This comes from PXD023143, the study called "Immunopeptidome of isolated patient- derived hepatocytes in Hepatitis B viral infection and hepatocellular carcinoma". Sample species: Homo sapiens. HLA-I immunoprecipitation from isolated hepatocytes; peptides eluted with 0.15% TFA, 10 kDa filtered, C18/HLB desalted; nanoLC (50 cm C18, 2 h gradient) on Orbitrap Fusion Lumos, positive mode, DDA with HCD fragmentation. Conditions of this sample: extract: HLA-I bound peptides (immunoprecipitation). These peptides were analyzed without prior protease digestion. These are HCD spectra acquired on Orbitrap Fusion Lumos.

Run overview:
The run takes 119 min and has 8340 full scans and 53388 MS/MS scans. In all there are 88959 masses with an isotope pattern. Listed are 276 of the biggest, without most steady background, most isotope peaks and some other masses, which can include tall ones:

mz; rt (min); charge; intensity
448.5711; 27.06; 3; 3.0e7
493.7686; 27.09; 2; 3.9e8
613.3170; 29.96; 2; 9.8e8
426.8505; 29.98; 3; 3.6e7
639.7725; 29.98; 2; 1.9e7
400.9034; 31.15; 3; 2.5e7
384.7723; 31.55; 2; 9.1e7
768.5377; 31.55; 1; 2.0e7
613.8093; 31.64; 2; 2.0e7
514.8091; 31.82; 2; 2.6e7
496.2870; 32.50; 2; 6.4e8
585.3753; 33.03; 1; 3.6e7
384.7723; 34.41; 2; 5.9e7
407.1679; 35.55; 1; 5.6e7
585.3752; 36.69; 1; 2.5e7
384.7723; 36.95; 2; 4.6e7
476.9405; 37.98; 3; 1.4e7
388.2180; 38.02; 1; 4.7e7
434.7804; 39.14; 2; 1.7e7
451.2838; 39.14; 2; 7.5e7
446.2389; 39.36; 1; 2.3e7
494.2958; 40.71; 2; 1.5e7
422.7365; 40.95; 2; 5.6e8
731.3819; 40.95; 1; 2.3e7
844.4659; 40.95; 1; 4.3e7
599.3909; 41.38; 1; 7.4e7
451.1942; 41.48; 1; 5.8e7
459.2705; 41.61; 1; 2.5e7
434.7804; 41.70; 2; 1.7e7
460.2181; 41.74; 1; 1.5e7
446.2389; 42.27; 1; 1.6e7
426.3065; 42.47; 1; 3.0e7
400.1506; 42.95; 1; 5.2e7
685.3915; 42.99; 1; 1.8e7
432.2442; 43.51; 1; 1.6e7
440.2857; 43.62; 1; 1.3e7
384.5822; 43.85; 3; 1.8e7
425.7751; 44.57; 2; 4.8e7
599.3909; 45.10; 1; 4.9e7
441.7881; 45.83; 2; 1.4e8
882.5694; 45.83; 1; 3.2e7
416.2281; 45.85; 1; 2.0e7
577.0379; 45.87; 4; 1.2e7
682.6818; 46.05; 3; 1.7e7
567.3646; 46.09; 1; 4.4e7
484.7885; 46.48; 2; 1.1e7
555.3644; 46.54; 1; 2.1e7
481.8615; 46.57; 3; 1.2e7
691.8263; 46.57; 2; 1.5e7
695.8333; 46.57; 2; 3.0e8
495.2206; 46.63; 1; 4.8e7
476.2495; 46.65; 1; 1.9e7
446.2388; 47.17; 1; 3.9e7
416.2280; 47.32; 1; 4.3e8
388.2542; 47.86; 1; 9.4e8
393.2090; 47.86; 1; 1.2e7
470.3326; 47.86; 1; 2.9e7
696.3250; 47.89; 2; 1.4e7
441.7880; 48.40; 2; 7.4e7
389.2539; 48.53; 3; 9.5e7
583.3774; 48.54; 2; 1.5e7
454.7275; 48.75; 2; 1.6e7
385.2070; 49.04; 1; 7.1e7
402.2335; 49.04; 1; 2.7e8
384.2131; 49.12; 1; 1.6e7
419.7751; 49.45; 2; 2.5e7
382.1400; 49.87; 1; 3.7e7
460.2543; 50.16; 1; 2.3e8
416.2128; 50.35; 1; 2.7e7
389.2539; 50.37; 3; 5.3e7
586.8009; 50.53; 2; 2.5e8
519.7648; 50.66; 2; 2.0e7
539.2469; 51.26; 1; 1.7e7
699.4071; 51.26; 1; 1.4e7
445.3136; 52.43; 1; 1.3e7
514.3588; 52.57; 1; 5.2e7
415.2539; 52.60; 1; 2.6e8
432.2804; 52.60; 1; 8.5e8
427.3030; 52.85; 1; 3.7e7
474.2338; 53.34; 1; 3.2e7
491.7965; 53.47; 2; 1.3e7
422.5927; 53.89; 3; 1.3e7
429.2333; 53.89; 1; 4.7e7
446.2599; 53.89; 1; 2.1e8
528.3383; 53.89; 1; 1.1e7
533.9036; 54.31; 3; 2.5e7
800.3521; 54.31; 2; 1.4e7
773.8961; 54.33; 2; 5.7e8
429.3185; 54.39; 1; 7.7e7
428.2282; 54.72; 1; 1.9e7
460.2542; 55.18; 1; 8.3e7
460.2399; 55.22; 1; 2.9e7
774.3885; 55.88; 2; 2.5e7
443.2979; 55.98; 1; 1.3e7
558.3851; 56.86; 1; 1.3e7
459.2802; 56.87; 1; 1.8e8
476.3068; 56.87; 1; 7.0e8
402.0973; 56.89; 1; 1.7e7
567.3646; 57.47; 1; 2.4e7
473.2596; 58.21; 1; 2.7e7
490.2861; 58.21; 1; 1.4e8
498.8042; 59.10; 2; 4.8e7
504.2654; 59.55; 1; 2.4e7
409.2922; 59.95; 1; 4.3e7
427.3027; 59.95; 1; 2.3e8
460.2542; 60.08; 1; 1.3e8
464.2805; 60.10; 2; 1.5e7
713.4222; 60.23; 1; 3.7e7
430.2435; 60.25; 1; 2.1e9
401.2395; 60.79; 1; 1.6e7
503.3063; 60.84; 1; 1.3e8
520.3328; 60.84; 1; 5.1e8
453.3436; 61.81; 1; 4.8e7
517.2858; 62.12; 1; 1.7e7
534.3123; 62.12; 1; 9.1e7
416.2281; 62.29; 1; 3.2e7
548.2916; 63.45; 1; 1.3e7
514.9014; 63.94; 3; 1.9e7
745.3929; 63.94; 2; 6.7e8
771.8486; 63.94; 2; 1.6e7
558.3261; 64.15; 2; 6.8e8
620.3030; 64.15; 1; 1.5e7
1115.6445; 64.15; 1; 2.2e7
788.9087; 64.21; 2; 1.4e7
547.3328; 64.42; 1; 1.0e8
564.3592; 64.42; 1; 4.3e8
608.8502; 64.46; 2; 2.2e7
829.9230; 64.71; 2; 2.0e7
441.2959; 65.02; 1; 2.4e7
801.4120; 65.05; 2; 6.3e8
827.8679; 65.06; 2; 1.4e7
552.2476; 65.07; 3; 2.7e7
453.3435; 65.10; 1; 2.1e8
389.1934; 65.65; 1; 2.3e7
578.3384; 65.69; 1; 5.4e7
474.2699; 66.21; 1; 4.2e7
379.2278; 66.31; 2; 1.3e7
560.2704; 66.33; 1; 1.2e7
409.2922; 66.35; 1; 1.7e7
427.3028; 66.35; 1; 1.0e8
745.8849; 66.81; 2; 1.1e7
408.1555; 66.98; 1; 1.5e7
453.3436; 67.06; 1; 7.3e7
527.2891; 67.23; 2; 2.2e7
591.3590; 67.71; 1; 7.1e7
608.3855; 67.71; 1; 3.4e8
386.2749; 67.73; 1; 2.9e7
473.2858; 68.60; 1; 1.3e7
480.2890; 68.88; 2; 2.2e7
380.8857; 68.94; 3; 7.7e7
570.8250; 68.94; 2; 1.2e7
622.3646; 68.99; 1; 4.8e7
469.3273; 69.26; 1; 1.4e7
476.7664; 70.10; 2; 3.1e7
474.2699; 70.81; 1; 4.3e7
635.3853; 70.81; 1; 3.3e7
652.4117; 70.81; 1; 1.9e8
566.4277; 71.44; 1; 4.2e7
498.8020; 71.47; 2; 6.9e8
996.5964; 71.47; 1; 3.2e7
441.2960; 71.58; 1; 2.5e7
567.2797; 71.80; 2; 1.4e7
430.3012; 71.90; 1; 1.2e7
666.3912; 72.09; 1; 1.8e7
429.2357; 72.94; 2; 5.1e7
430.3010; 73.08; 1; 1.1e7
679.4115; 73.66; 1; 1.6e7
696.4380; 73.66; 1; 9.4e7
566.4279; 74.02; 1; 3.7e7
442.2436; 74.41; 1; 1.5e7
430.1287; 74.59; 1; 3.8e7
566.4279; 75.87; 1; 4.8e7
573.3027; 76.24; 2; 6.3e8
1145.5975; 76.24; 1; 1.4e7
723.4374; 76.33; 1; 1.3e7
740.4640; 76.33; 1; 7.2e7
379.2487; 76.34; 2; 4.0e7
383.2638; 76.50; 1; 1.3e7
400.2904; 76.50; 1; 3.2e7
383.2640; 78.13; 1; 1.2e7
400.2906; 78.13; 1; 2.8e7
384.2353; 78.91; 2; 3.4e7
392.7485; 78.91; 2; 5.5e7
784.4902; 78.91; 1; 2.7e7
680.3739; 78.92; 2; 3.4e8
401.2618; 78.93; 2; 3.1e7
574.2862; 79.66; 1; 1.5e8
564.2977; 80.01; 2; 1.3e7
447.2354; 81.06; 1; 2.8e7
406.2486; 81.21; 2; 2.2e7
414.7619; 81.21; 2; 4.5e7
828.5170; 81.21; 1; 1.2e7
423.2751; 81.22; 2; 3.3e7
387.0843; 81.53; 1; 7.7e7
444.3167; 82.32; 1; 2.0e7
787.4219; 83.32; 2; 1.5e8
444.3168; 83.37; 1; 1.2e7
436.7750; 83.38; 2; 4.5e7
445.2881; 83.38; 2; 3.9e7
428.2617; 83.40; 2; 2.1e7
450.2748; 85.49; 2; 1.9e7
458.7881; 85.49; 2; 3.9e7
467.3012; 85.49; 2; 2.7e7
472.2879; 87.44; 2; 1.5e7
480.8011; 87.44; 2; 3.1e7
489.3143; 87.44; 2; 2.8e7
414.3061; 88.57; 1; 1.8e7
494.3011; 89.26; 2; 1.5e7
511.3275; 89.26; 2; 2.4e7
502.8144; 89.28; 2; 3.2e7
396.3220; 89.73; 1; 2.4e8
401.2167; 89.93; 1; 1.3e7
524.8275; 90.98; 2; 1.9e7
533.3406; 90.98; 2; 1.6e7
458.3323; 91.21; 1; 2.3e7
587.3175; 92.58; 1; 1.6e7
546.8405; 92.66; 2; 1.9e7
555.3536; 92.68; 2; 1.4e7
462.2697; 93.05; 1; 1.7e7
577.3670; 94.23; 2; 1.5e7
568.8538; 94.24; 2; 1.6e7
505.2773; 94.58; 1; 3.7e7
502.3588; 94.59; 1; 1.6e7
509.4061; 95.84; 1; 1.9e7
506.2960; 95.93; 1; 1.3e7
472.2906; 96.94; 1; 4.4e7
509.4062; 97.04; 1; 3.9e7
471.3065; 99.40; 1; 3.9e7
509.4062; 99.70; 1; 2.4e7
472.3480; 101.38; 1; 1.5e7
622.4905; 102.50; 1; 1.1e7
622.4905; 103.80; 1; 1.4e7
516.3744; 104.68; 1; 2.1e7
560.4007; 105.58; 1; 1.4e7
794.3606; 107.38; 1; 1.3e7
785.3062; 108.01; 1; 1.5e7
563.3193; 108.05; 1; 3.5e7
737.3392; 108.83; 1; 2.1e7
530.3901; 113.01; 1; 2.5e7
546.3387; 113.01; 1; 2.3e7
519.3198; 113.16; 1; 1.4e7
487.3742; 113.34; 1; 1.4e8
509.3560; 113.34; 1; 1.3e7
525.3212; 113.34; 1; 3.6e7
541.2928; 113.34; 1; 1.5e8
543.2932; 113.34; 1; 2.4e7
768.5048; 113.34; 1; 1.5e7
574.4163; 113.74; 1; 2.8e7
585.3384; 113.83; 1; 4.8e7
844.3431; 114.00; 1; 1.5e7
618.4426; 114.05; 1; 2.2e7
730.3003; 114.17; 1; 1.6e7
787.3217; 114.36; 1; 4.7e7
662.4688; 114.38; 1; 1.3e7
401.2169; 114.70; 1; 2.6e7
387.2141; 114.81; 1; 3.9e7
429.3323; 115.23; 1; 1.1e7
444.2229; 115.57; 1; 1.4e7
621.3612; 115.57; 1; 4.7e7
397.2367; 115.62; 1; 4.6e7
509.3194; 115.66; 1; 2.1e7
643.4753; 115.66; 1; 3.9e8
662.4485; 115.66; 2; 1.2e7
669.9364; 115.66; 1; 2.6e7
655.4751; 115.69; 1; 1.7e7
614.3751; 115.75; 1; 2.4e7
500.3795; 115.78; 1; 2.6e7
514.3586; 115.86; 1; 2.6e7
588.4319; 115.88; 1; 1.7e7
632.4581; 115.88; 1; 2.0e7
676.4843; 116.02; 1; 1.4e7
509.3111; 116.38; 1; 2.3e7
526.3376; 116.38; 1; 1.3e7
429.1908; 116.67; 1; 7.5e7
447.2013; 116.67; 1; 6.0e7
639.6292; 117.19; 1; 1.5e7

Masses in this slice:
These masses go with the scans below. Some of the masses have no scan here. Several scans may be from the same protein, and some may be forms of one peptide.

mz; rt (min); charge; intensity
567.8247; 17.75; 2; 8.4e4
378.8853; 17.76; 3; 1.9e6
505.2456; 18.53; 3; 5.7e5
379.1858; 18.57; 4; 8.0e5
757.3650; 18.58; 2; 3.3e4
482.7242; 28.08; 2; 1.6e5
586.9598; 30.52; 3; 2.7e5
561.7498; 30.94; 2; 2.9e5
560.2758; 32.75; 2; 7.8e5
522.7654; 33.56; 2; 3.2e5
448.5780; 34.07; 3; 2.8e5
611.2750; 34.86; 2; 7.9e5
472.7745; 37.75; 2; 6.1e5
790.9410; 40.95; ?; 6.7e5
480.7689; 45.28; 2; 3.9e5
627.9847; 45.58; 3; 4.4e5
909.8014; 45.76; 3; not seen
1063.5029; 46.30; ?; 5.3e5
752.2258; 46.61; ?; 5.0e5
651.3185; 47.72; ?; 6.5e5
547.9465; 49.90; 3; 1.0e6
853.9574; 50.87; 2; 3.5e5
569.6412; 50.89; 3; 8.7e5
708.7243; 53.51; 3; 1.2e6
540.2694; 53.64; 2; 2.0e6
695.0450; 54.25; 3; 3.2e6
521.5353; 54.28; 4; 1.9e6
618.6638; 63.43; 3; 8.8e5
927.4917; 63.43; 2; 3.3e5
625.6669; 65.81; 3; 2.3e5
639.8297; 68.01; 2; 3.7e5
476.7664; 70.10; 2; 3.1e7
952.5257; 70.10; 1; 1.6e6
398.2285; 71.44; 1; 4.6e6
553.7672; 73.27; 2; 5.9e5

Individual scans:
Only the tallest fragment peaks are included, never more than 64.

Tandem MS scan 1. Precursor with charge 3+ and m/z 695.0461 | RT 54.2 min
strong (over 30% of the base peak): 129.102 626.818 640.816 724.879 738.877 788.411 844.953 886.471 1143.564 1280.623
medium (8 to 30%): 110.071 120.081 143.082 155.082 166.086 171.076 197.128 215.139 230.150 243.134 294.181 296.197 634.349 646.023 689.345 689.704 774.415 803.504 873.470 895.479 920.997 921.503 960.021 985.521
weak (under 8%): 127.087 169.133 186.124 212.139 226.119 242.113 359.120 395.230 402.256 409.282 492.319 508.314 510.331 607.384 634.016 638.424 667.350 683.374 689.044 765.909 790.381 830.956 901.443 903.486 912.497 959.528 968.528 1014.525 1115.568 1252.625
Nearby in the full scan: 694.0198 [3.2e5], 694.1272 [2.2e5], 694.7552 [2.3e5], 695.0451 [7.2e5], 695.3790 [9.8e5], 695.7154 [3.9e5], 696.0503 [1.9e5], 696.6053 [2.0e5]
Sequence: LEEATRVSQEHPVVLTKF - confident
From: Carbamoyl-phosphate synthase [ammonia], mitochondrial (CPS1, P31327)
Peak identities: 110.07 -> immonium H, 120.08 -> immonium F, 166.09 -> y1, 169.13 -> int PV-CO, 197.13 -> int PV, 212.14 -> int TK-H2O, 215.14 -> a2, 230.15 -> int TK, 243.13 -> b2, 294.18 -> y2, 296.20 -> int PVV, 395.23 -> y3, 402.26 -> y7^2, 409.28 -> int PVVL, 508.31 -> y4, 510.33 -> int PVVLT, 607.38 -> y5, 638.42 -> int PVVLTK, 640.82 -> b11^2, 683.37 -> y12-H2O^2, 689.04 -> precursor-H2O^3, 689.35 -> b12^2, 738.88 -> b13^2, 788.41 -> b14^2, 803.50 -> y7, 844.95 -> b15^2, 886.47 -> b8, 895.48 -> b16^2, 921.00 -> y16^2, 921.50 -> y16^2+i, 959.53 -> b17^2, 960.02 -> b17^2+i, 985.52 -> y17^2, 1014.53 -> b9, 1115.57 -> a10, 1143.56 -> b10, 1252.63 -> a11, 1280.62 -> b11

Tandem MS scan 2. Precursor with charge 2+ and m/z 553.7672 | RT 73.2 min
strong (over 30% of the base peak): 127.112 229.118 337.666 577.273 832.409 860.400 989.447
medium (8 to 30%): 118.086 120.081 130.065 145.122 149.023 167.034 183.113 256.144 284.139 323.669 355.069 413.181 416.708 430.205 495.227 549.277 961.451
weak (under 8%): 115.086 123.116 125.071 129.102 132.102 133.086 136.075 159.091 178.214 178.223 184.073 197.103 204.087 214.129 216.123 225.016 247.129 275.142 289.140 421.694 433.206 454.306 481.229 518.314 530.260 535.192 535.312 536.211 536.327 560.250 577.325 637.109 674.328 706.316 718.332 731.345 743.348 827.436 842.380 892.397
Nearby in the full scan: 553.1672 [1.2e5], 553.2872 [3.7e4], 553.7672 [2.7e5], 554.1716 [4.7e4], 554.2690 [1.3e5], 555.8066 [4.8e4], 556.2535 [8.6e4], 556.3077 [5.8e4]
Sequence: GRSEFPWEV - confident
From: S-adenosylmethionine synthase isoform type-1 (MAT1A, Q00266)
Peak identities: 118.09 -> y1, 120.08 -> immonium F, 159.09 -> immonium W, 197.10 -> b2-NH3, 214.13 -> b2, 229.12 -> y2-H2O, 247.13 -> y2, 256.14 -> int PW-CO, 284.14 -> int PW, 289.14 -> b5^2, 337.67 -> b6^2, 413.18 -> b4-NH3, 430.21 -> b4, 433.21 -> y3, 495.23 -> b8^2, 530.26 -> y4, 549.28 -> a5, 560.25 -> b5-NH3, 577.27 -> b5, 674.33 -> b6, 832.41 -> a7, 860.40 -> b7, 961.45 -> a8, 989.45 -> b8

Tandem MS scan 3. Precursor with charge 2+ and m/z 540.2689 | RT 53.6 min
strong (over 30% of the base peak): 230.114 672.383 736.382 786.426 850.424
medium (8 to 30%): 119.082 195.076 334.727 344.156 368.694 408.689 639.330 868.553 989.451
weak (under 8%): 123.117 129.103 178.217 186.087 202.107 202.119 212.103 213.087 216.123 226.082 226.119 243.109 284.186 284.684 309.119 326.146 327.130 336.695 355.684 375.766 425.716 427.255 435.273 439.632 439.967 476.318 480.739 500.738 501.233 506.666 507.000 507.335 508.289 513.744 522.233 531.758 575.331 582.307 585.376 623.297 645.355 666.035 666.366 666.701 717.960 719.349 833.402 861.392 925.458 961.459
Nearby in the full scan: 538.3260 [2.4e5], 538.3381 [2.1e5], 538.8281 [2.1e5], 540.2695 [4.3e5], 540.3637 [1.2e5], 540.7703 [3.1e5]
Sequence: TQNPGM[Oxidation]FRI - confident
From: Macrophage receptor MARCO (MARCO, Q9UEW3)
Peak identities: 202.12 -> a2, 212.10 -> b2-H2O, 213.09 -> b2-NH3, 230.11 -> b2, 243.11 -> int QN, 326.15 -> b3-H2O, 327.13 -> b3-NH3, 336.70 -> y6-CH4SO^2, 344.16 -> b3, 368.69 -> y6^2, 425.72 -> y7^2, 435.27 -> y3, 531.76 -> precursor-NH3^2, 575.33 -> y5-CH4SO, 582.31 -> y4, 639.33 -> y5, 672.38 -> y6-CH4SO, 719.35 -> y6-NH3, 736.38 -> y6, 786.43 -> y7-CH4SO, 833.40 -> y7-NH3, 850.42 -> y7, 961.46 -> y8-NH3

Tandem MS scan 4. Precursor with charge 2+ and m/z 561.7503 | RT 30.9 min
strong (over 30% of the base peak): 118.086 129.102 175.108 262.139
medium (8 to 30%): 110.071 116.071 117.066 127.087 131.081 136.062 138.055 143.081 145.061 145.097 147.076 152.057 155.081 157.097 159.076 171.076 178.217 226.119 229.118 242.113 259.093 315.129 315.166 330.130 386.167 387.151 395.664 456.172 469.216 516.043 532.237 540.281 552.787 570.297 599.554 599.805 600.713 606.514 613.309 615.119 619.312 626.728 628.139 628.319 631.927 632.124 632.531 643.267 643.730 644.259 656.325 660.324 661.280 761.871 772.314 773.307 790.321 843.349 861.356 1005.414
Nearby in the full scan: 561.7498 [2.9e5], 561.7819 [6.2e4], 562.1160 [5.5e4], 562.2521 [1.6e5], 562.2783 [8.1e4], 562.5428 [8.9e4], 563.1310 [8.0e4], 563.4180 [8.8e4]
Sequence: TGSSAQEEASGV - confident
From: Delta(3,5)-Delta(2,4)-dienoyl-CoA isomerase, mitochondrial (ECH1, Q13011)
Peak identities: 118.09 -> y1, 131.08 -> a2, 157.10 -> y2-H2O, 159.08 -> b2, 175.11 -> y2, 262.14 -> y3, 315.13 -> b4-H2O, 315.17 -> y4-H2O, 330.13 -> int EEA, 386.17 -> b5-H2O, 387.15 -> int QEE, 532.24 -> b6, 643.27 -> b7-H2O, 644.26 -> b7-NH3, 661.28 -> b7, 772.31 -> b8-H2O, 790.32 -> b8, 843.35 -> b9-H2O, 861.36 -> b9, 1005.41 -> b11

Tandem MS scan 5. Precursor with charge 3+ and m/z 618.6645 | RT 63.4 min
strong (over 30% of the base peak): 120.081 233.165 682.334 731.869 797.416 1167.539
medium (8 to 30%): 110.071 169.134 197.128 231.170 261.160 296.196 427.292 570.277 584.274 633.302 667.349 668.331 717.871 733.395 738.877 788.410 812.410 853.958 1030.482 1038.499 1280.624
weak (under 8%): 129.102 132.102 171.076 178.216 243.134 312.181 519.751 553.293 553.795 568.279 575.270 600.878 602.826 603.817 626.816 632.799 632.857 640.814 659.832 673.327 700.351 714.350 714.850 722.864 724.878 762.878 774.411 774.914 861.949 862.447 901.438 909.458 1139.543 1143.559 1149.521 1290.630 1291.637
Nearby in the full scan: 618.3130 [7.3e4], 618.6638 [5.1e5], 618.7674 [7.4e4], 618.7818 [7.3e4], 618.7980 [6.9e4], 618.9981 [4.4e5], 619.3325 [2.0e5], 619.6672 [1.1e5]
Sequence: FLEEATRVSQEHPVVL - confident
From: Carbamoyl-phosphate synthase [ammonia], mitochondrial (CPS1, P31327)
Peak identities: 110.07 -> immonium H, 120.08 -> immonium F, 132.10 -> y1, 169.13 -> int PV-CO, 197.13 -> int PV, 231.17 -> y2, 233.17 -> a2, 243.13 -> int LE, 261.16 -> b2, 296.20 -> int PVV, 427.29 -> y4, 632.86 -> y11^2, 714.35 -> b12^2, 714.85 -> b12^2+i, 762.88 -> b13^2, 788.41 -> y14-H2O^2, 797.42 -> y14^2, 812.41 -> b14^2, 853.96 -> y15^2, 861.95 -> b15^2, 862.45 -> b15^2+i, 1290.63 -> b11, 1291.64 -> b11+i

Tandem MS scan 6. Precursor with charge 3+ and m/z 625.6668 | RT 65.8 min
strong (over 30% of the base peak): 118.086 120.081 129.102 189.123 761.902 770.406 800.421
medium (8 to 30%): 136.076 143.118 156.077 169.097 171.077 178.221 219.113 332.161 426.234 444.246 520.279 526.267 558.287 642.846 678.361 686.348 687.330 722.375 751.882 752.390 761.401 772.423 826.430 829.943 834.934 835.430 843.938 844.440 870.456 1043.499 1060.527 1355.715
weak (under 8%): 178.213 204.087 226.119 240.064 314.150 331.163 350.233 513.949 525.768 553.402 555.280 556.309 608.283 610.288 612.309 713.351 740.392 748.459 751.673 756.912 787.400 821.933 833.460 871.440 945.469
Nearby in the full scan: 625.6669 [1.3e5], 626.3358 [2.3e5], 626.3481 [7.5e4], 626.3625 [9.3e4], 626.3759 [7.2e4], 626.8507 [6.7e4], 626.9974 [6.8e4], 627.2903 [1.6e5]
Sequence: SDKLNEINEKIAPSFAV - confident
From: Carbamoyl-phosphate synthase [ammonia], mitochondrial (CPS1, P31327)
Peak identities: 118.09 -> y1, 120.08 -> immonium F, 169.10 -> int AP, 189.12 -> y2, 219.11 -> int FA, 314.15 -> int PSF-H2O, 331.16 -> b3, 332.16 -> int PSF, 426.23 -> b4-H2O, 444.25 -> b4, 520.28 -> y5, 558.29 -> b5, 642.85 -> b11^2, 678.36 -> b12^2, 687.33 -> b6, 761.40 -> b14-H2O^2, 770.41 -> b14^2, 772.42 -> a7, 800.42 -> b7, 834.93 -> b15-H2O^2, 835.43 -> b15-NH3^2, 843.94 -> b15^2, 844.44 -> b15^2+i, 870.46 -> b16-H2O^2, 1043.50 -> b9, 1355.72 -> b12

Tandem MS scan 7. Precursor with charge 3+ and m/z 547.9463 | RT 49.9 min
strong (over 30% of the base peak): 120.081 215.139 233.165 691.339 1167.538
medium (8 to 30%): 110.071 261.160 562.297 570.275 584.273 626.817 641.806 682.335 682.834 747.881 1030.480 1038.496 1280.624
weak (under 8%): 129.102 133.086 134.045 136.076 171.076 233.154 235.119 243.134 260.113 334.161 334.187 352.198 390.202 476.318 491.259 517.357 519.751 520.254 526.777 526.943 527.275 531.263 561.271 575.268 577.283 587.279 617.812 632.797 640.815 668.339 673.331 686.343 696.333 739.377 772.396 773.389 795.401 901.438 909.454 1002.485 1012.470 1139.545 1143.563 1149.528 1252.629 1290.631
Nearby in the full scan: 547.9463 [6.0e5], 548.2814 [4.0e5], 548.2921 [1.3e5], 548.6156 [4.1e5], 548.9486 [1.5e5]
Compared with scan 5, this peptide measures about 212.15 Da lighter. Recurring here: scan 5's b2 and b11. Moved by the same mass, divided by the ion's charge: that scan's y4 to 215.14 (y2 here), y11^2 to 526.78 (y9^2 here), y15^2 to 747.88 (y13^2 here).
Sequence: FLEEATRVSQEHPV - confident
From: Carbamoyl-phosphate synthase [ammonia], mitochondrial (CPS1, P31327)
Peak identities: 110.07 -> immonium H, 120.08 -> immonium F, 215.14 -> y2, 233.17 -> a2, 235.12 -> int HP, 243.13 -> int LE, 261.16 -> b2, 334.19 -> y3-H2O, 352.20 -> y3, 390.20 -> b3, 526.78 -> y9^2, 527.28 -> y9^2+i, 562.30 -> y10^2, 617.81 -> y11-H2O^2, 626.82 -> y11^2, 682.34 -> y12-H2O^2, 682.83 -> y12-H2O^2+i, 696.33 -> y6, 747.88 -> y13^2, 795.40 -> y7, 1252.63 -> y11, 1290.63 -> b11

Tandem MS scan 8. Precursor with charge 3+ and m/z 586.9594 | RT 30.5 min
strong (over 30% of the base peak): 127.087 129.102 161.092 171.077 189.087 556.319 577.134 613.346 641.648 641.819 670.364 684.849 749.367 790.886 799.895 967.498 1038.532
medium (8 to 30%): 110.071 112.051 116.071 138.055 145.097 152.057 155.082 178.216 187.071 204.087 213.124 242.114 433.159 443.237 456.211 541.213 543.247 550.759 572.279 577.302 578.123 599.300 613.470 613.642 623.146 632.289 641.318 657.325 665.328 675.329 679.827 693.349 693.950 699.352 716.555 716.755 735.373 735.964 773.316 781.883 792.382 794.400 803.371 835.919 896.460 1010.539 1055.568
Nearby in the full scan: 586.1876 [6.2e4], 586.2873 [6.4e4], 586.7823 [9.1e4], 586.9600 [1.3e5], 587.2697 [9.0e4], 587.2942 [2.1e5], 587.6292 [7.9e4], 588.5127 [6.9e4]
Sequence: SRAQLGGPEAAKSDETAA - confident
From: Heat shock protein beta-1 (HSPB1, P04792)
Peak identities: 161.09 -> y2, 433.16 -> int SDET, 443.24 -> b4, 556.32 -> b5, 613.35 -> b6, 670.36 -> b7, 684.85 -> b14^2, 749.37 -> b15^2, 790.89 -> b16-H2O^2, 792.38 -> y8, 799.90 -> b16^2, 896.46 -> b9, 967.50 -> b10, 1010.54 -> a11, 1038.53 -> b11

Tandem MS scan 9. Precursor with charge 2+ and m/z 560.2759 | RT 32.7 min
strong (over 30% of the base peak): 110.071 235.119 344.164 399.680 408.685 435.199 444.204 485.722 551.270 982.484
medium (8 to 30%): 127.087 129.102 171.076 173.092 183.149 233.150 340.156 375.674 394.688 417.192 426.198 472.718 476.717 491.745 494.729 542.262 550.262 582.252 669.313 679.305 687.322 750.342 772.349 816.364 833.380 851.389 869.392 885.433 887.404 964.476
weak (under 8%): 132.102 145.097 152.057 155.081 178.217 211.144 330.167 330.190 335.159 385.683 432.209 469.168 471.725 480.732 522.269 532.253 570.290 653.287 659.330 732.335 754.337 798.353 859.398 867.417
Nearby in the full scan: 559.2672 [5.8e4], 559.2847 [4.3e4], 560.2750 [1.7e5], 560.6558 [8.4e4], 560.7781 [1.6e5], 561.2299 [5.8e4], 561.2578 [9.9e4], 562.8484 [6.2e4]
Sequence: HPISDHEATL - possible; alternatively HPLSDHEATL - possible
These differ only by I and L, which have the same mass.
From: HLA class I histocompatibility antigen, A alpha chain (HLA-A, P04439) (or a close relative)
Peak identities for the first candidate: 110.07 -> immonium H, 132.10 -> y1, 145.10 -> int AT-CO, 155.08 -> int AT-H2O, 173.09 -> int AT, 183.15 -> int PI-CO, 211.14 -> int PI, 233.15 -> y2, 235.12 -> b2, 330.19 -> b3-H2O, 335.16 -> b6-H2O^2, 344.16 -> b6^2, 399.68 -> b7-H2O^2, 408.69 -> b7^2, 435.20 -> b8-H2O^2, 444.20 -> b8^2, 469.17 -> int SDHE, 485.72 -> b9-H2O^2, 491.75 -> y9^2, 494.73 -> b9^2, 522.27 -> a5, 532.25 -> b5-H2O, 550.26 -> b5, 551.27 -> precursor-H2O^2, 570.29 -> y5, 659.33 -> a6, 669.31 -> b6-H2O, 679.31 -> int PISDHE, 687.32 -> b6, 754.34 -> y7-H2O, 772.35 -> y7, 798.35 -> b7-H2O, 816.36 -> b7, 867.42 -> y8-H2O, 869.39 -> b8-H2O, 885.43 -> y8, 887.40 -> b8, 964.48 -> y9-H2O, 982.48 -> y9

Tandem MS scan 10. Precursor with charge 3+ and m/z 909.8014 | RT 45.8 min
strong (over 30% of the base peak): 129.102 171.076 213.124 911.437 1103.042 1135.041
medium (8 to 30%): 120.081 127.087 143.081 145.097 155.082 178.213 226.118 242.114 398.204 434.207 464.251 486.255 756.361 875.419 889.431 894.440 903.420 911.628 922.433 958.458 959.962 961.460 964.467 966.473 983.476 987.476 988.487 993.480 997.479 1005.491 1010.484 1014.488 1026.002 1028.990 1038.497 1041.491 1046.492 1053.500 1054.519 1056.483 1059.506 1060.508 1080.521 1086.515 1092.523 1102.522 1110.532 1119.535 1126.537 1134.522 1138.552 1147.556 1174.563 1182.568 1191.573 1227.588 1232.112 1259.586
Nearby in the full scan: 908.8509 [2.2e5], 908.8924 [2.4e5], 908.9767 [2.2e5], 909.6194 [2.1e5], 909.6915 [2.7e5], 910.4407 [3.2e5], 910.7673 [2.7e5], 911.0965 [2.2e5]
Sequence: no peptide assigned

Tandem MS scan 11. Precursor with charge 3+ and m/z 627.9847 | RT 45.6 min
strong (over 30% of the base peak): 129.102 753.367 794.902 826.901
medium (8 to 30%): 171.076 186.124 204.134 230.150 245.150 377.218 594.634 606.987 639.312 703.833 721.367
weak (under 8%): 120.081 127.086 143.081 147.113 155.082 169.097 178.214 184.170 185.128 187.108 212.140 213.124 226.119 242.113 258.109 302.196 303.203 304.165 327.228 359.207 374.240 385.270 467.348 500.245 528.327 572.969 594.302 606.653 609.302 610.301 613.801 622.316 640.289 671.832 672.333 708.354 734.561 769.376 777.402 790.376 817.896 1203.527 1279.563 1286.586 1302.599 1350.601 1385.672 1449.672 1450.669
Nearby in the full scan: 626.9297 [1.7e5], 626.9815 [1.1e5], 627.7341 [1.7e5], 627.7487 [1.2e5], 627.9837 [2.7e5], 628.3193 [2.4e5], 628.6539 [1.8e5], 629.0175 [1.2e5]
Sequence: TKFVEGAREVEM[Oxidation]DAVGK - confident
From: Carbamoyl-phosphate synthase [ammonia], mitochondrial (CPS1, P31327)
Peak identities: 120.08 -> immonium F, 129.10 -> y1-H2O, 147.11 -> y1, 186.12 -> y2-H2O, 187.11 -> y2-NH3, 204.13 -> y2, 212.14 -> b2-H2O, 213.12 -> b2-NH3, 230.15 -> b2, 258.11 -> int EGA, 303.20 -> y3, 359.21 -> b3-H2O, 374.24 -> y4, 377.22 -> b3, 594.30 -> y16^3, 594.63 -> y16^3+i, 606.65 -> precursor-CH4SO^3, 639.31 -> y12^2, 671.83 -> y13-CH4SO^2, 672.33 -> y13-CH4SO^2+i, 703.83 -> y13^2, 721.37 -> y14-CH4SO^2, 753.37 -> y14^2, 790.38 -> b14^2, 794.90 -> y15-CH4SO^2, 817.90 -> y15-H2O^2, 826.90 -> y15^2

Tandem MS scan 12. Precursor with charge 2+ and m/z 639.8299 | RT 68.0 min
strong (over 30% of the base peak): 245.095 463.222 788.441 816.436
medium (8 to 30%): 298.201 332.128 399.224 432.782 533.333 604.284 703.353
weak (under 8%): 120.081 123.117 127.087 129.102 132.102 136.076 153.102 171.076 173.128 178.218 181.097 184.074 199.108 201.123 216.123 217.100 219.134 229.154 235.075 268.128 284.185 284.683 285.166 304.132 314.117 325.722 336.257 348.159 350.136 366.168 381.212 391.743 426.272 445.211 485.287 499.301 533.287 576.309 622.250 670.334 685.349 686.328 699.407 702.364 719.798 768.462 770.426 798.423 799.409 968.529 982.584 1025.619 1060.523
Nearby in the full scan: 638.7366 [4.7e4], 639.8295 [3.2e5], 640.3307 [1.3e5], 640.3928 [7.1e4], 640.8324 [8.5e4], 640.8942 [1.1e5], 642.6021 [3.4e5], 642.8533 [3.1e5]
Sequence: QRFGDVIPM[Oxidation]SL - confident
From: Cytochrome P450 2A6 (CYP2A6, P11509) (or a close relative)
Peak identities: 120.08 -> immonium F, 132.10 -> y1, 201.12 -> y2-H2O, 217.10 -> int PM[Oxidation]-CO, 219.13 -> y2, 235.08 -> int M[Oxidation]S, 245.10 -> int PM[Oxidation], 285.17 -> b2, 314.12 -> int PM[Oxidation]S-H2O, 332.13 -> int PM[Oxidation]S, 348.16 -> y3-H2O, 366.17 -> y3, 399.22 -> y4-CH4SO, 445.21 -> y4-H2O, 463.22 -> y4, 576.31 -> y5, 604.28 -> b5, 686.33 -> b6-NH3, 703.35 -> b6, 788.44 -> a7, 798.42 -> b7-H2O, 799.41 -> b7-NH3, 816.44 -> b7, 1060.52 -> b9

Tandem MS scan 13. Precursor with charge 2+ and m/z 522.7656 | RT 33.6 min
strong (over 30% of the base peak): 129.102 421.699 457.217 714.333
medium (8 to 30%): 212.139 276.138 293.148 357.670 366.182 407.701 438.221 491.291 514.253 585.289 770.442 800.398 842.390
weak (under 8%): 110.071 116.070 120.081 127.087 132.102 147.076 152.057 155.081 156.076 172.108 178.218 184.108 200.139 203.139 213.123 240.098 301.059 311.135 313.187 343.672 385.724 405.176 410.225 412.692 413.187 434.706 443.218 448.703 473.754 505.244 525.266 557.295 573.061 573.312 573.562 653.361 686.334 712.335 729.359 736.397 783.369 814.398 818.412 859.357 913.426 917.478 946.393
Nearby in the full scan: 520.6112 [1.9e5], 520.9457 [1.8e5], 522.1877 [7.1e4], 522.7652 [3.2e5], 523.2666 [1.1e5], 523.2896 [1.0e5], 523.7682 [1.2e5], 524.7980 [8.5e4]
Sequence: RSGHFEQAI - probable
From: Spectrin beta chain, non-erythrocytic 1 (SPTBN1, Q01082)
Peak identities: 110.07 -> immonium H, 120.08 -> immonium F, 132.10 -> y1, 203.14 -> y2, 293.15 -> b5^2, 313.19 -> y3-H2O, 357.67 -> b6^2, 405.18 -> int FEQ, 410.23 -> a4, 412.69 -> b7-H2O^2, 413.19 -> b7-NH3^2, 421.70 -> b7^2, 438.22 -> b4, 443.22 -> y4-NH3, 448.70 -> b8-NH3^2, 457.22 -> b8^2, 514.25 -> precursor-NH3^2, 557.30 -> a5, 585.29 -> b5, 686.33 -> a6, 714.33 -> b6, 814.40 -> a7, 842.39 -> b7, 913.43 -> b8

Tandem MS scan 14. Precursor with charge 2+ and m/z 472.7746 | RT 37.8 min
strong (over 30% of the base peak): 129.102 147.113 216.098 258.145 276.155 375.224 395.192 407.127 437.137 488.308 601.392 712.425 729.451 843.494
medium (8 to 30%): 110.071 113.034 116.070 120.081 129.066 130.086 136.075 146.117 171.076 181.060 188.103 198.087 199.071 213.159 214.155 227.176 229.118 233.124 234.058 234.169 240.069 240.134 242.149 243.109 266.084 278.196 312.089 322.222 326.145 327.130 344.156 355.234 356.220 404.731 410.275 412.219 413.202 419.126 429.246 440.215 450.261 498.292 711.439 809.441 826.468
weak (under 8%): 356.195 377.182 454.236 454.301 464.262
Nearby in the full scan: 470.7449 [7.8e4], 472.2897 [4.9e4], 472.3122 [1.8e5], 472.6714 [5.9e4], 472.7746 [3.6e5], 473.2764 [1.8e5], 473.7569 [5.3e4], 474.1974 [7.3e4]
Sequence: TNQILVEK - confident
From: Carbamoyl-phosphate synthase [ammonia], mitochondrial (CPS1, P31327)
Peak identities: 129.10 -> y1-H2O, 130.09 -> y1-NH3, 147.11 -> y1, 188.10 -> a2, 198.09 -> b2-H2O, 199.07 -> b2-NH3, 213.16 -> int LV, 214.16 -> int QI-CO, 216.10 -> b2, 227.18 -> int IL, 229.12 -> int VE, 242.15 -> int QI, 243.11 -> int NQ, 258.15 -> y2-H2O, 276.16 -> y2, 326.15 -> b3-H2O, 327.13 -> b3-NH3, 344.16 -> b3, 355.23 -> int QIL, 356.20 -> int NQI, 356.22 -> y6-H2O^2, 375.22 -> y3, 440.22 -> b4-NH3, 454.30 -> int QILV, 464.26 -> precursor-NH3^2, 488.31 -> y4, 601.39 -> y5, 711.44 -> y6-H2O, 712.43 -> y6-NH3, 729.45 -> y6, 826.47 -> y7-NH3, 843.49 -> y7

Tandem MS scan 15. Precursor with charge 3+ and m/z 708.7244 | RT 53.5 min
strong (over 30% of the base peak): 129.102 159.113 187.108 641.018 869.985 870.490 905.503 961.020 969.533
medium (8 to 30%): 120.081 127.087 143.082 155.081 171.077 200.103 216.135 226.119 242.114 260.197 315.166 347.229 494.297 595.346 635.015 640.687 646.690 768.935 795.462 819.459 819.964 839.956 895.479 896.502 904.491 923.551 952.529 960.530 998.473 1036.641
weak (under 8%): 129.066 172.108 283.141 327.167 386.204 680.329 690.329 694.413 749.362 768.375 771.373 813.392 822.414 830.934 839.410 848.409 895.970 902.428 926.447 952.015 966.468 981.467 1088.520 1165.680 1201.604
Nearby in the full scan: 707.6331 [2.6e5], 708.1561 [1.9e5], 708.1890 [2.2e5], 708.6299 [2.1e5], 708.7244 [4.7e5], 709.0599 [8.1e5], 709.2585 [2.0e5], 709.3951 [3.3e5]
Sequence: SVQATTENKELKTVTFSKL - confident
From: Delta(3,5)-Delta(2,4)-dienoyl-CoA isomerase, mitochondrial (ECH1, Q13011)
Peak identities: 120.08 -> immonium F, 159.11 -> a2, 172.11 -> int QA-CO, 187.11 -> b2, 200.10 -> int QA, 216.14 -> int SK, 260.20 -> y2, 315.17 -> b3, 347.23 -> y3, 386.20 -> b4, 494.30 -> y4, 595.35 -> y5, 646.69 -> y17^3, 694.41 -> y6, 768.94 -> y13^2, 795.46 -> y7, 819.46 -> y14^2, 819.96 -> y14^2+i, 869.99 -> y15^2, 870.49 -> y15^2+i, 896.50 -> y16-H2O^2, 905.50 -> y16^2, 923.55 -> y8, 960.53 -> y17-H2O^2, 961.02 -> y17-NH3^2, 969.53 -> y17^2, 1036.64 -> y9, 1088.52 -> b10, 1165.68 -> y10, 1201.60 -> b11

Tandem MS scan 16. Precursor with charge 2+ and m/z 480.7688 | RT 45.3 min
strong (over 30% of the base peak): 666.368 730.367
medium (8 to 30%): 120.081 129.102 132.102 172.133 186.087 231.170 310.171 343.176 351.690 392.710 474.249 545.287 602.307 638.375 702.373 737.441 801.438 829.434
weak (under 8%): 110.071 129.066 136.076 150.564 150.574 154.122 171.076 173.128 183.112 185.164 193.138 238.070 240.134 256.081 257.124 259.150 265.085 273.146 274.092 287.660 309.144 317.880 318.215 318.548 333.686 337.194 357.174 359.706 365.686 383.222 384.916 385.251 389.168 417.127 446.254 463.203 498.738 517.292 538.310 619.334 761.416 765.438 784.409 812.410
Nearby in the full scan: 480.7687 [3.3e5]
Sequence: GRM[Oxidation]IAGQVL - confident
From: Heterogeneous nuclear ribonucleoproteins C1/C2 (HNRNPC, P07910)
Peak identities: 132.10 -> y1, 231.17 -> y2, 257.12 -> int AGQ, 273.15 -> b5^2, 357.17 -> b7-NH3^2, 365.69 -> b7^2, 446.25 -> a4, 474.25 -> b4, 517.29 -> a5, 538.31 -> b6-CH4SO, 545.29 -> b5, 602.31 -> b6, 666.37 -> b7-CH4SO, 702.37 -> a7, 730.37 -> b7, 765.44 -> b8-CH4SO, 801.44 -> a8, 812.41 -> b8-NH3, 829.43 -> b8

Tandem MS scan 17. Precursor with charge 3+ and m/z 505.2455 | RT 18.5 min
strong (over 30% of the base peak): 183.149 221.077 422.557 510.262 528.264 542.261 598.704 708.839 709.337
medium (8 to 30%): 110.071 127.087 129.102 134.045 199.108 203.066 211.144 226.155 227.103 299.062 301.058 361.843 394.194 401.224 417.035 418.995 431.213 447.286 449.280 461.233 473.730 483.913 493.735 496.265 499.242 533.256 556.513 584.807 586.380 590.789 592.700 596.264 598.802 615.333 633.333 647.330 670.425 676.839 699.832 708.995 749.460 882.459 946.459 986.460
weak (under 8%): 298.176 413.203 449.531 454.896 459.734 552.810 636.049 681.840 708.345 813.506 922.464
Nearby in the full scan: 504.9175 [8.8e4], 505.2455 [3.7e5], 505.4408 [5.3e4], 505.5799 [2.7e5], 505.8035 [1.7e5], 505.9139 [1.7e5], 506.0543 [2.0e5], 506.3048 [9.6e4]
Sequence: PPKTHM[Oxidation]THHPISD - confident
From: HLA class I histocompatibility antigen, A alpha chain (HLA-A, P04439) (or a close relative)
Peak identities: 110.07 -> immonium H, 134.05 -> y1, 203.07 -> y2-H2O, 221.08 -> y2, 298.18 -> int PIS, 413.20 -> y4-H2O, 431.21 -> y4, 473.73 -> b8^2, 483.91 -> precursor-CH4SO^3, 499.24 -> precursor-H2O^3, 533.26 -> b9-H2O^2, 542.26 -> b9^2, 590.79 -> b10^2, 596.26 -> y10^2, 647.33 -> b11^2, 676.84 -> y12-CH4SO^2, 681.84 -> b12-H2O^2, 699.83 -> y12-H2O^2, 708.35 -> b6, 708.84 -> y12^2, 709.34 -> y12^2+i, 882.46 -> b8-CH4SO, 946.46 -> b8

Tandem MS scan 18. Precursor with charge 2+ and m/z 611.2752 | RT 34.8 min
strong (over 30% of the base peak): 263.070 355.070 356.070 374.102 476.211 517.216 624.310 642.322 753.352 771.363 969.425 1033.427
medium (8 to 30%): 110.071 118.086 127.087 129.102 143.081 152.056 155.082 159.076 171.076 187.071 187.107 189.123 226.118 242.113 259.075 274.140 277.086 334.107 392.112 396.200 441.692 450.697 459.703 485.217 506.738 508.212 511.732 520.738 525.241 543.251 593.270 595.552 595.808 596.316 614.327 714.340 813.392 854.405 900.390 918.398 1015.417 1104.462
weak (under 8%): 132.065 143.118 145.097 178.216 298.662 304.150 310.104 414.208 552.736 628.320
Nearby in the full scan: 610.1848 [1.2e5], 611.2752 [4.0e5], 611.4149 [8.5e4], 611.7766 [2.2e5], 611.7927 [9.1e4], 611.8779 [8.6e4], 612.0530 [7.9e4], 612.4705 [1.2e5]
Sequence: EGAREVEM[Oxidation]DAV - confident
From: Carbamoyl-phosphate synthase [ammonia], mitochondrial (CPS1, P31327)
Peak identities: 118.09 -> y1, 159.08 -> a2, 187.07 -> b2, 189.12 -> y2, 259.08 -> int EM[Oxidation]-H2O, 263.07 -> int M[Oxidation]D, 277.09 -> int EM[Oxidation], 304.15 -> y3, 334.11 -> int M[Oxidation]DA, 374.10 -> int EM[Oxidation]D-H2O, 392.11 -> int EM[Oxidation]D, 396.20 -> b4-H2O, 414.21 -> b4, 450.70 -> b8-H2O^2, 459.70 -> b8^2, 508.21 -> b9-H2O^2, 517.22 -> b9^2, 525.24 -> b5-H2O, 543.25 -> b5, 552.74 -> b10^2, 614.33 -> a6, 624.31 -> b6-H2O, 642.32 -> b6, 753.35 -> b7-H2O, 771.36 -> b7, 854.41 -> b8-CH4SO, 900.39 -> b8-H2O, 918.40 -> b8, 969.43 -> b9-CH4SO, 1015.42 -> b9-H2O, 1033.43 -> b9, 1104.46 -> b10

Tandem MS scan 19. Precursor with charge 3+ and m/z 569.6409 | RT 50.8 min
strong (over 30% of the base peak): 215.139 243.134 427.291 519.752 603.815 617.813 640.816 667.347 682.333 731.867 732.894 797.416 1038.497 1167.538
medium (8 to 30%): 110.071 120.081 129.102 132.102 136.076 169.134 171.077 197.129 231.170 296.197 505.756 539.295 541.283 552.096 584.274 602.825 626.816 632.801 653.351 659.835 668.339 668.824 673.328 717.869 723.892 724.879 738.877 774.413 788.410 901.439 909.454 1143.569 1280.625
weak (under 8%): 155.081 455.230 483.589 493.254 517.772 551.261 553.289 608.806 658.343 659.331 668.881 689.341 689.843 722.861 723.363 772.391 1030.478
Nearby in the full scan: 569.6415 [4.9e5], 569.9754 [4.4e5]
Against scan 5, this peptide measures about 147.07 Da lighter. Recurring here: scan 5's y1, y2, y4 and y14^2. Moved by the same mass, divided by the ion's charge: scan 5's b11 to 1143.57 (b10 here), b12^2 to 640.82 (b11^2 here), b13^2 to 689.34 (b12^2 here), b14^2 to 738.88 (b13^2 here), b15^2 to 788.41 (b14^2 here).
Sequence: LEEATRVSQEHPVVL - confident
From: Carbamoyl-phosphate synthase [ammonia], mitochondrial (CPS1, P31327)
Peak identities: 110.07 -> immonium H, 132.10 -> y1, 215.14 -> a2, 231.17 -> y2, 243.13 -> b2, 296.20 -> int PVV, 427.29 -> y4, 640.82 -> b11^2, 689.34 -> b12^2, 689.84 -> b12^2+i, 723.89 -> y13-H2O^2, 732.89 -> y13^2, 738.88 -> b13^2, 788.41 -> b14^2, 797.42 -> y14^2, 1143.57 -> b10, 1280.63 -> b11

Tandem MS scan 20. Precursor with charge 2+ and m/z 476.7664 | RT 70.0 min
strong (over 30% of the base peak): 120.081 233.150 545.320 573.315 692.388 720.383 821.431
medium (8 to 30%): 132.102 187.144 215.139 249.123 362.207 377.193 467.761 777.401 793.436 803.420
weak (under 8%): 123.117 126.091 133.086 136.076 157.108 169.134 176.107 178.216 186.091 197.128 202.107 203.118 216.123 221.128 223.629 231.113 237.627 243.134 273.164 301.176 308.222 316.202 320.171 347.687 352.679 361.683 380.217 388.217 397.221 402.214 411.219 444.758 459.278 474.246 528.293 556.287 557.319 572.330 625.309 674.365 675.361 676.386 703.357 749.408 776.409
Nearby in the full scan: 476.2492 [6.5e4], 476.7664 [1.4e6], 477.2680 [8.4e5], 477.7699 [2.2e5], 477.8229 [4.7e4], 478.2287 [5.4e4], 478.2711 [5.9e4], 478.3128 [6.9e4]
Sequence: RYGPVFTI - confident
From: Cytochrome P450 2A6 (CYP2A6, P11509) (or a close relative)
Peak identities: 120.08 -> immonium F, 132.10 -> y1, 136.08 -> immonium Y, 169.13 -> int PV-CO, 197.13 -> int PV, 215.14 -> y2-H2O, 221.13 -> int FT-CO, 231.11 -> int FT-H2O, 233.15 -> y2, 237.63 -> b4^2, 249.12 -> int FT, 320.17 -> b2, 362.21 -> y3-H2O, 377.19 -> b3, 380.22 -> y3, 402.21 -> b7-H2O^2, 411.22 -> b7^2, 467.76 -> precursor-H2O^2, 474.25 -> b4, 545.32 -> a5, 556.29 -> b5-NH3, 573.32 -> b5, 692.39 -> a6, 703.36 -> b6-NH3, 720.38 -> b6, 793.44 -> a7, 803.42 -> b7-H2O, 821.43 -> b7

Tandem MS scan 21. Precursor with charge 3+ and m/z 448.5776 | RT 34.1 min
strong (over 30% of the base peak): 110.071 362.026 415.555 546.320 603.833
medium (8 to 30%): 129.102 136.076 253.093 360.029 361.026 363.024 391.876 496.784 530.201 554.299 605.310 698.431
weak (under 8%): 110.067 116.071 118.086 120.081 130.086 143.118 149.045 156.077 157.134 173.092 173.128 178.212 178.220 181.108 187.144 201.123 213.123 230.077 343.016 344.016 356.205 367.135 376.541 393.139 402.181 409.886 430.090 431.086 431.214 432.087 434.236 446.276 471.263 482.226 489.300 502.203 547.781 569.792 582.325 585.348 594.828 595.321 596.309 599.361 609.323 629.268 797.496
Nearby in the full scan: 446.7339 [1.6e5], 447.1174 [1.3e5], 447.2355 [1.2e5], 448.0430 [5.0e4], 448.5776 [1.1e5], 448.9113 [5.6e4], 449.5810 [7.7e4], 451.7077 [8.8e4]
Sequence: HDNYVIRRTAV - confident
From: Carbamoyl-phosphate synthase [ammonia], mitochondrial (CPS1, P31327)
Peak identities: 110.07 -> immonium H, 118.09 -> y1, 136.08 -> immonium Y, 173.09 -> int TA, 230.08 -> int DN, 253.09 -> b2, 367.14 -> b3, 393.14 -> int DNY, 446.28 -> y4, 489.30 -> y8^2, 502.20 -> a4, 530.20 -> b4, 546.32 -> y9^2, 569.79 -> b9-NH3^2, 585.35 -> y5-NH3, 594.83 -> y10-H2O^2, 595.32 -> y10-NH3^2, 603.83 -> y10^2, 605.31 -> b10-NH3^2, 629.27 -> b5, 698.43 -> y6-NH3, 797.50 -> y7-NH3

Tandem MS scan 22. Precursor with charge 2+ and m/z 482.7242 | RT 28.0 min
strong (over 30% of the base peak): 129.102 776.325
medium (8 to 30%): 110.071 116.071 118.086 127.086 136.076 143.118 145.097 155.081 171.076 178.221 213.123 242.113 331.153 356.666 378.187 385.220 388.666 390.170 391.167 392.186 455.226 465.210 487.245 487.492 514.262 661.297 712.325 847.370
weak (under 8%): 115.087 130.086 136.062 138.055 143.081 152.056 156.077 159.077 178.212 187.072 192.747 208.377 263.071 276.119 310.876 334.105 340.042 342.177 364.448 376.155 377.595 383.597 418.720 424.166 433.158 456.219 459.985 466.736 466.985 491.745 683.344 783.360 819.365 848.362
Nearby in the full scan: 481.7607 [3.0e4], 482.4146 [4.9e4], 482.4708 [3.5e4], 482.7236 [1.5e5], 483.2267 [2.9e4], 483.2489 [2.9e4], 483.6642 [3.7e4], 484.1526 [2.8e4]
Against scan 18, this peptide measures about 257.10 Da lighter. Recurring here: that scan's y1. Moved by the same mass, divided by the ion's charge: that scan's b6 to 385.22 (b3 here), b7 to 514.26 (b4 here), b8 to 661.30 (b5 here), b8^2 to 331.15 (b5^2 here), b9 to 776.33 (b6 here).
Sequence: REVEM[Oxidation]DAV - likely
From: Carbamoyl-phosphate synthase [ammonia], mitochondrial (CPS1, P31327), if the peptide is right
Peak identities: 118.09 -> y1, 331.15 -> b5^2, 334.11 -> int M[Oxidation]DA, 376.16 -> int VEM[Oxidation], 385.22 -> b3, 388.67 -> b6^2, 514.26 -> b4, 661.30 -> b5, 712.33 -> b6-CH4SO, 776.33 -> b6, 783.36 -> b7-CH4SO, 819.37 -> a7, 847.37 -> b7

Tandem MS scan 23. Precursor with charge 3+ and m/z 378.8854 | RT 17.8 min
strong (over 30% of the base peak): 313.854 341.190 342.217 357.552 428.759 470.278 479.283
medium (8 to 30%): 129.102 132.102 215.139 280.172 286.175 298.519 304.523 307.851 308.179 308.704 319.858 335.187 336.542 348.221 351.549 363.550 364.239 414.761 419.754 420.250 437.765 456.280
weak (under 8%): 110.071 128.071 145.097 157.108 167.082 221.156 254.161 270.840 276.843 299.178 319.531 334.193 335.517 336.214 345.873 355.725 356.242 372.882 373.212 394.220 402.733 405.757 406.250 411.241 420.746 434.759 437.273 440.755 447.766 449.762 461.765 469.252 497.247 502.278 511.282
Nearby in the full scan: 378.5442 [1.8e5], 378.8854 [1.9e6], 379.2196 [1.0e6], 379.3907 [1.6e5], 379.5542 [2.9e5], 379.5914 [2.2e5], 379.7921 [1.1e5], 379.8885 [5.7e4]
Sequence: RRKTGKEM[Oxidation]L - probable
From: UBX domain-containing protein 4 (UBXN4, Q92575)
Peak identities: 132.10 -> y1, 157.11 -> b2^2, 215.14 -> y2-CH4SO, 221.16 -> b3^2, 355.73 -> b6-NH3^2, 357.55 -> precursor-CH4SO^3, 364.24 -> b6^2, 372.88 -> precursor-H2O^3, 373.21 -> precursor-NH3^3, 419.75 -> b7-H2O^2, 420.25 -> b7-NH3^2, 428.76 -> b7^2, 502.28 -> b8^2

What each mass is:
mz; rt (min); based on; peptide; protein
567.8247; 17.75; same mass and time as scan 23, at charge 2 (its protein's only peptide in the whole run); RRKTGKEM[Oxidation]L; UBXN4 (rests on one peptide)
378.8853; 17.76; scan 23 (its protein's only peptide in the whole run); RRKTGKEM[Oxidation]L; UBXN4 (rests on one peptide)
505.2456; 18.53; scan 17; PPKTHM[Oxidation]THHPISD; HLA-A (or a close relative)
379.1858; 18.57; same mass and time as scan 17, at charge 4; PPKTHM[Oxidation]THHPISD; HLA-A (or a close relative)
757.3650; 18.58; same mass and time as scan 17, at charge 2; PPKTHM[Oxidation]THHPISD; HLA-A (or a close relative)
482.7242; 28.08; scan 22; REVEM[Oxidation]DAV (uncertain); CPS1, if the peptide is right
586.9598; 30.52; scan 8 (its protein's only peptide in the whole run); SRAQLGGPEAAKSDETAA; HSPB1 (rests on one peptide)
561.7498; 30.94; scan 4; TGSSAQEEASGV; ECH1
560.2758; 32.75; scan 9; HPISDHEATL (I or L uncertain); HLA-A (or a close relative)
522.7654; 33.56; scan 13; RSGHFEQAI; SPTBN1
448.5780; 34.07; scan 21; HDNYVIRRTAV; CPS1
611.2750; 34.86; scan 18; EGAREVEM[Oxidation]DAV; CPS1
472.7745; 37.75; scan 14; TNQILVEK; CPS1
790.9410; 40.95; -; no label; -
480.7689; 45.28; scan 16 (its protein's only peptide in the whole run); GRM[Oxidation]IAGQVL; HNRNPC (rests on one peptide)
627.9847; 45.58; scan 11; TKFVEGAREVEM[Oxidation]DAVGK; CPS1
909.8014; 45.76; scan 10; no label; -
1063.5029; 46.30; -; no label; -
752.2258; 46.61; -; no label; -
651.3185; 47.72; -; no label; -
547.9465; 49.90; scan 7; FLEEATRVSQEHPV; CPS1
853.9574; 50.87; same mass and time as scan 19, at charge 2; LEEATRVSQEHPVVL; CPS1
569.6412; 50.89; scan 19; LEEATRVSQEHPVVL; CPS1
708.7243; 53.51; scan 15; SVQATTENKELKTVTFSKL; ECH1
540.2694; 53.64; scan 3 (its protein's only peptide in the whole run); TQNPGM[Oxidation]FRI; MARCO (rests on one peptide)
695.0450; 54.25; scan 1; LEEATRVSQEHPVVLTKF; CPS1
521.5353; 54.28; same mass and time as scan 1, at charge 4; LEEATRVSQEHPVVLTKF; CPS1
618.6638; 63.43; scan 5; FLEEATRVSQEHPVVL; CPS1
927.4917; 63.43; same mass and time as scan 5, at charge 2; FLEEATRVSQEHPVVL; CPS1
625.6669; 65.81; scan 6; SDKLNEINEKIAPSFAV; CPS1
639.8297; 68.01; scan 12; QRFGDVIPM[Oxidation]SL; CYP2A6 (or a close relative)
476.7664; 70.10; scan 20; RYGPVFTI; CYP2A6 (or a close relative)
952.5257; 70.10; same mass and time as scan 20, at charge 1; RYGPVFTI; CYP2A6 (or a close relative)
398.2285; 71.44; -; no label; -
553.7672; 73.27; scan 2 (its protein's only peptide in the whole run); GRSEFPWEV; MAT1A (rests on one peptide)

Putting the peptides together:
- Scans 1, 5, 6, 7, 11, 14, 18, 19 and 21: 9 peptides of Carbamoyl-phosphate synthase [ammonia], mitochondrial (CPS1, P31327). These scans cover residues 551-567, 617-624, 1151-1183 and 1447-1457 of its 1500 residues. Scan 22 may belong here too.
- Scans 4 and 15: 2 peptides of Delta(3,5)-Delta(2,4)-dienoyl-CoA isomerase, mitochondrial (ECH1, Q13011). These scans cover residues 34-45 and 310-328 of its 328 residues.
- Scans 9 and 17: 2 peptides of HLA class I histocompatibility antigen, A alpha chain (HLA-A, P04439). These scans cover residues 208-225 of its 365 residues. Each could also come from a close relative.
- Scans 12 and 20: 2 peptides of Cytochrome P450 2A6 (CYP2A6, P11509). These scans cover residues 64-71 and 360-370 of its 494 residues. Each could also come from a close relative.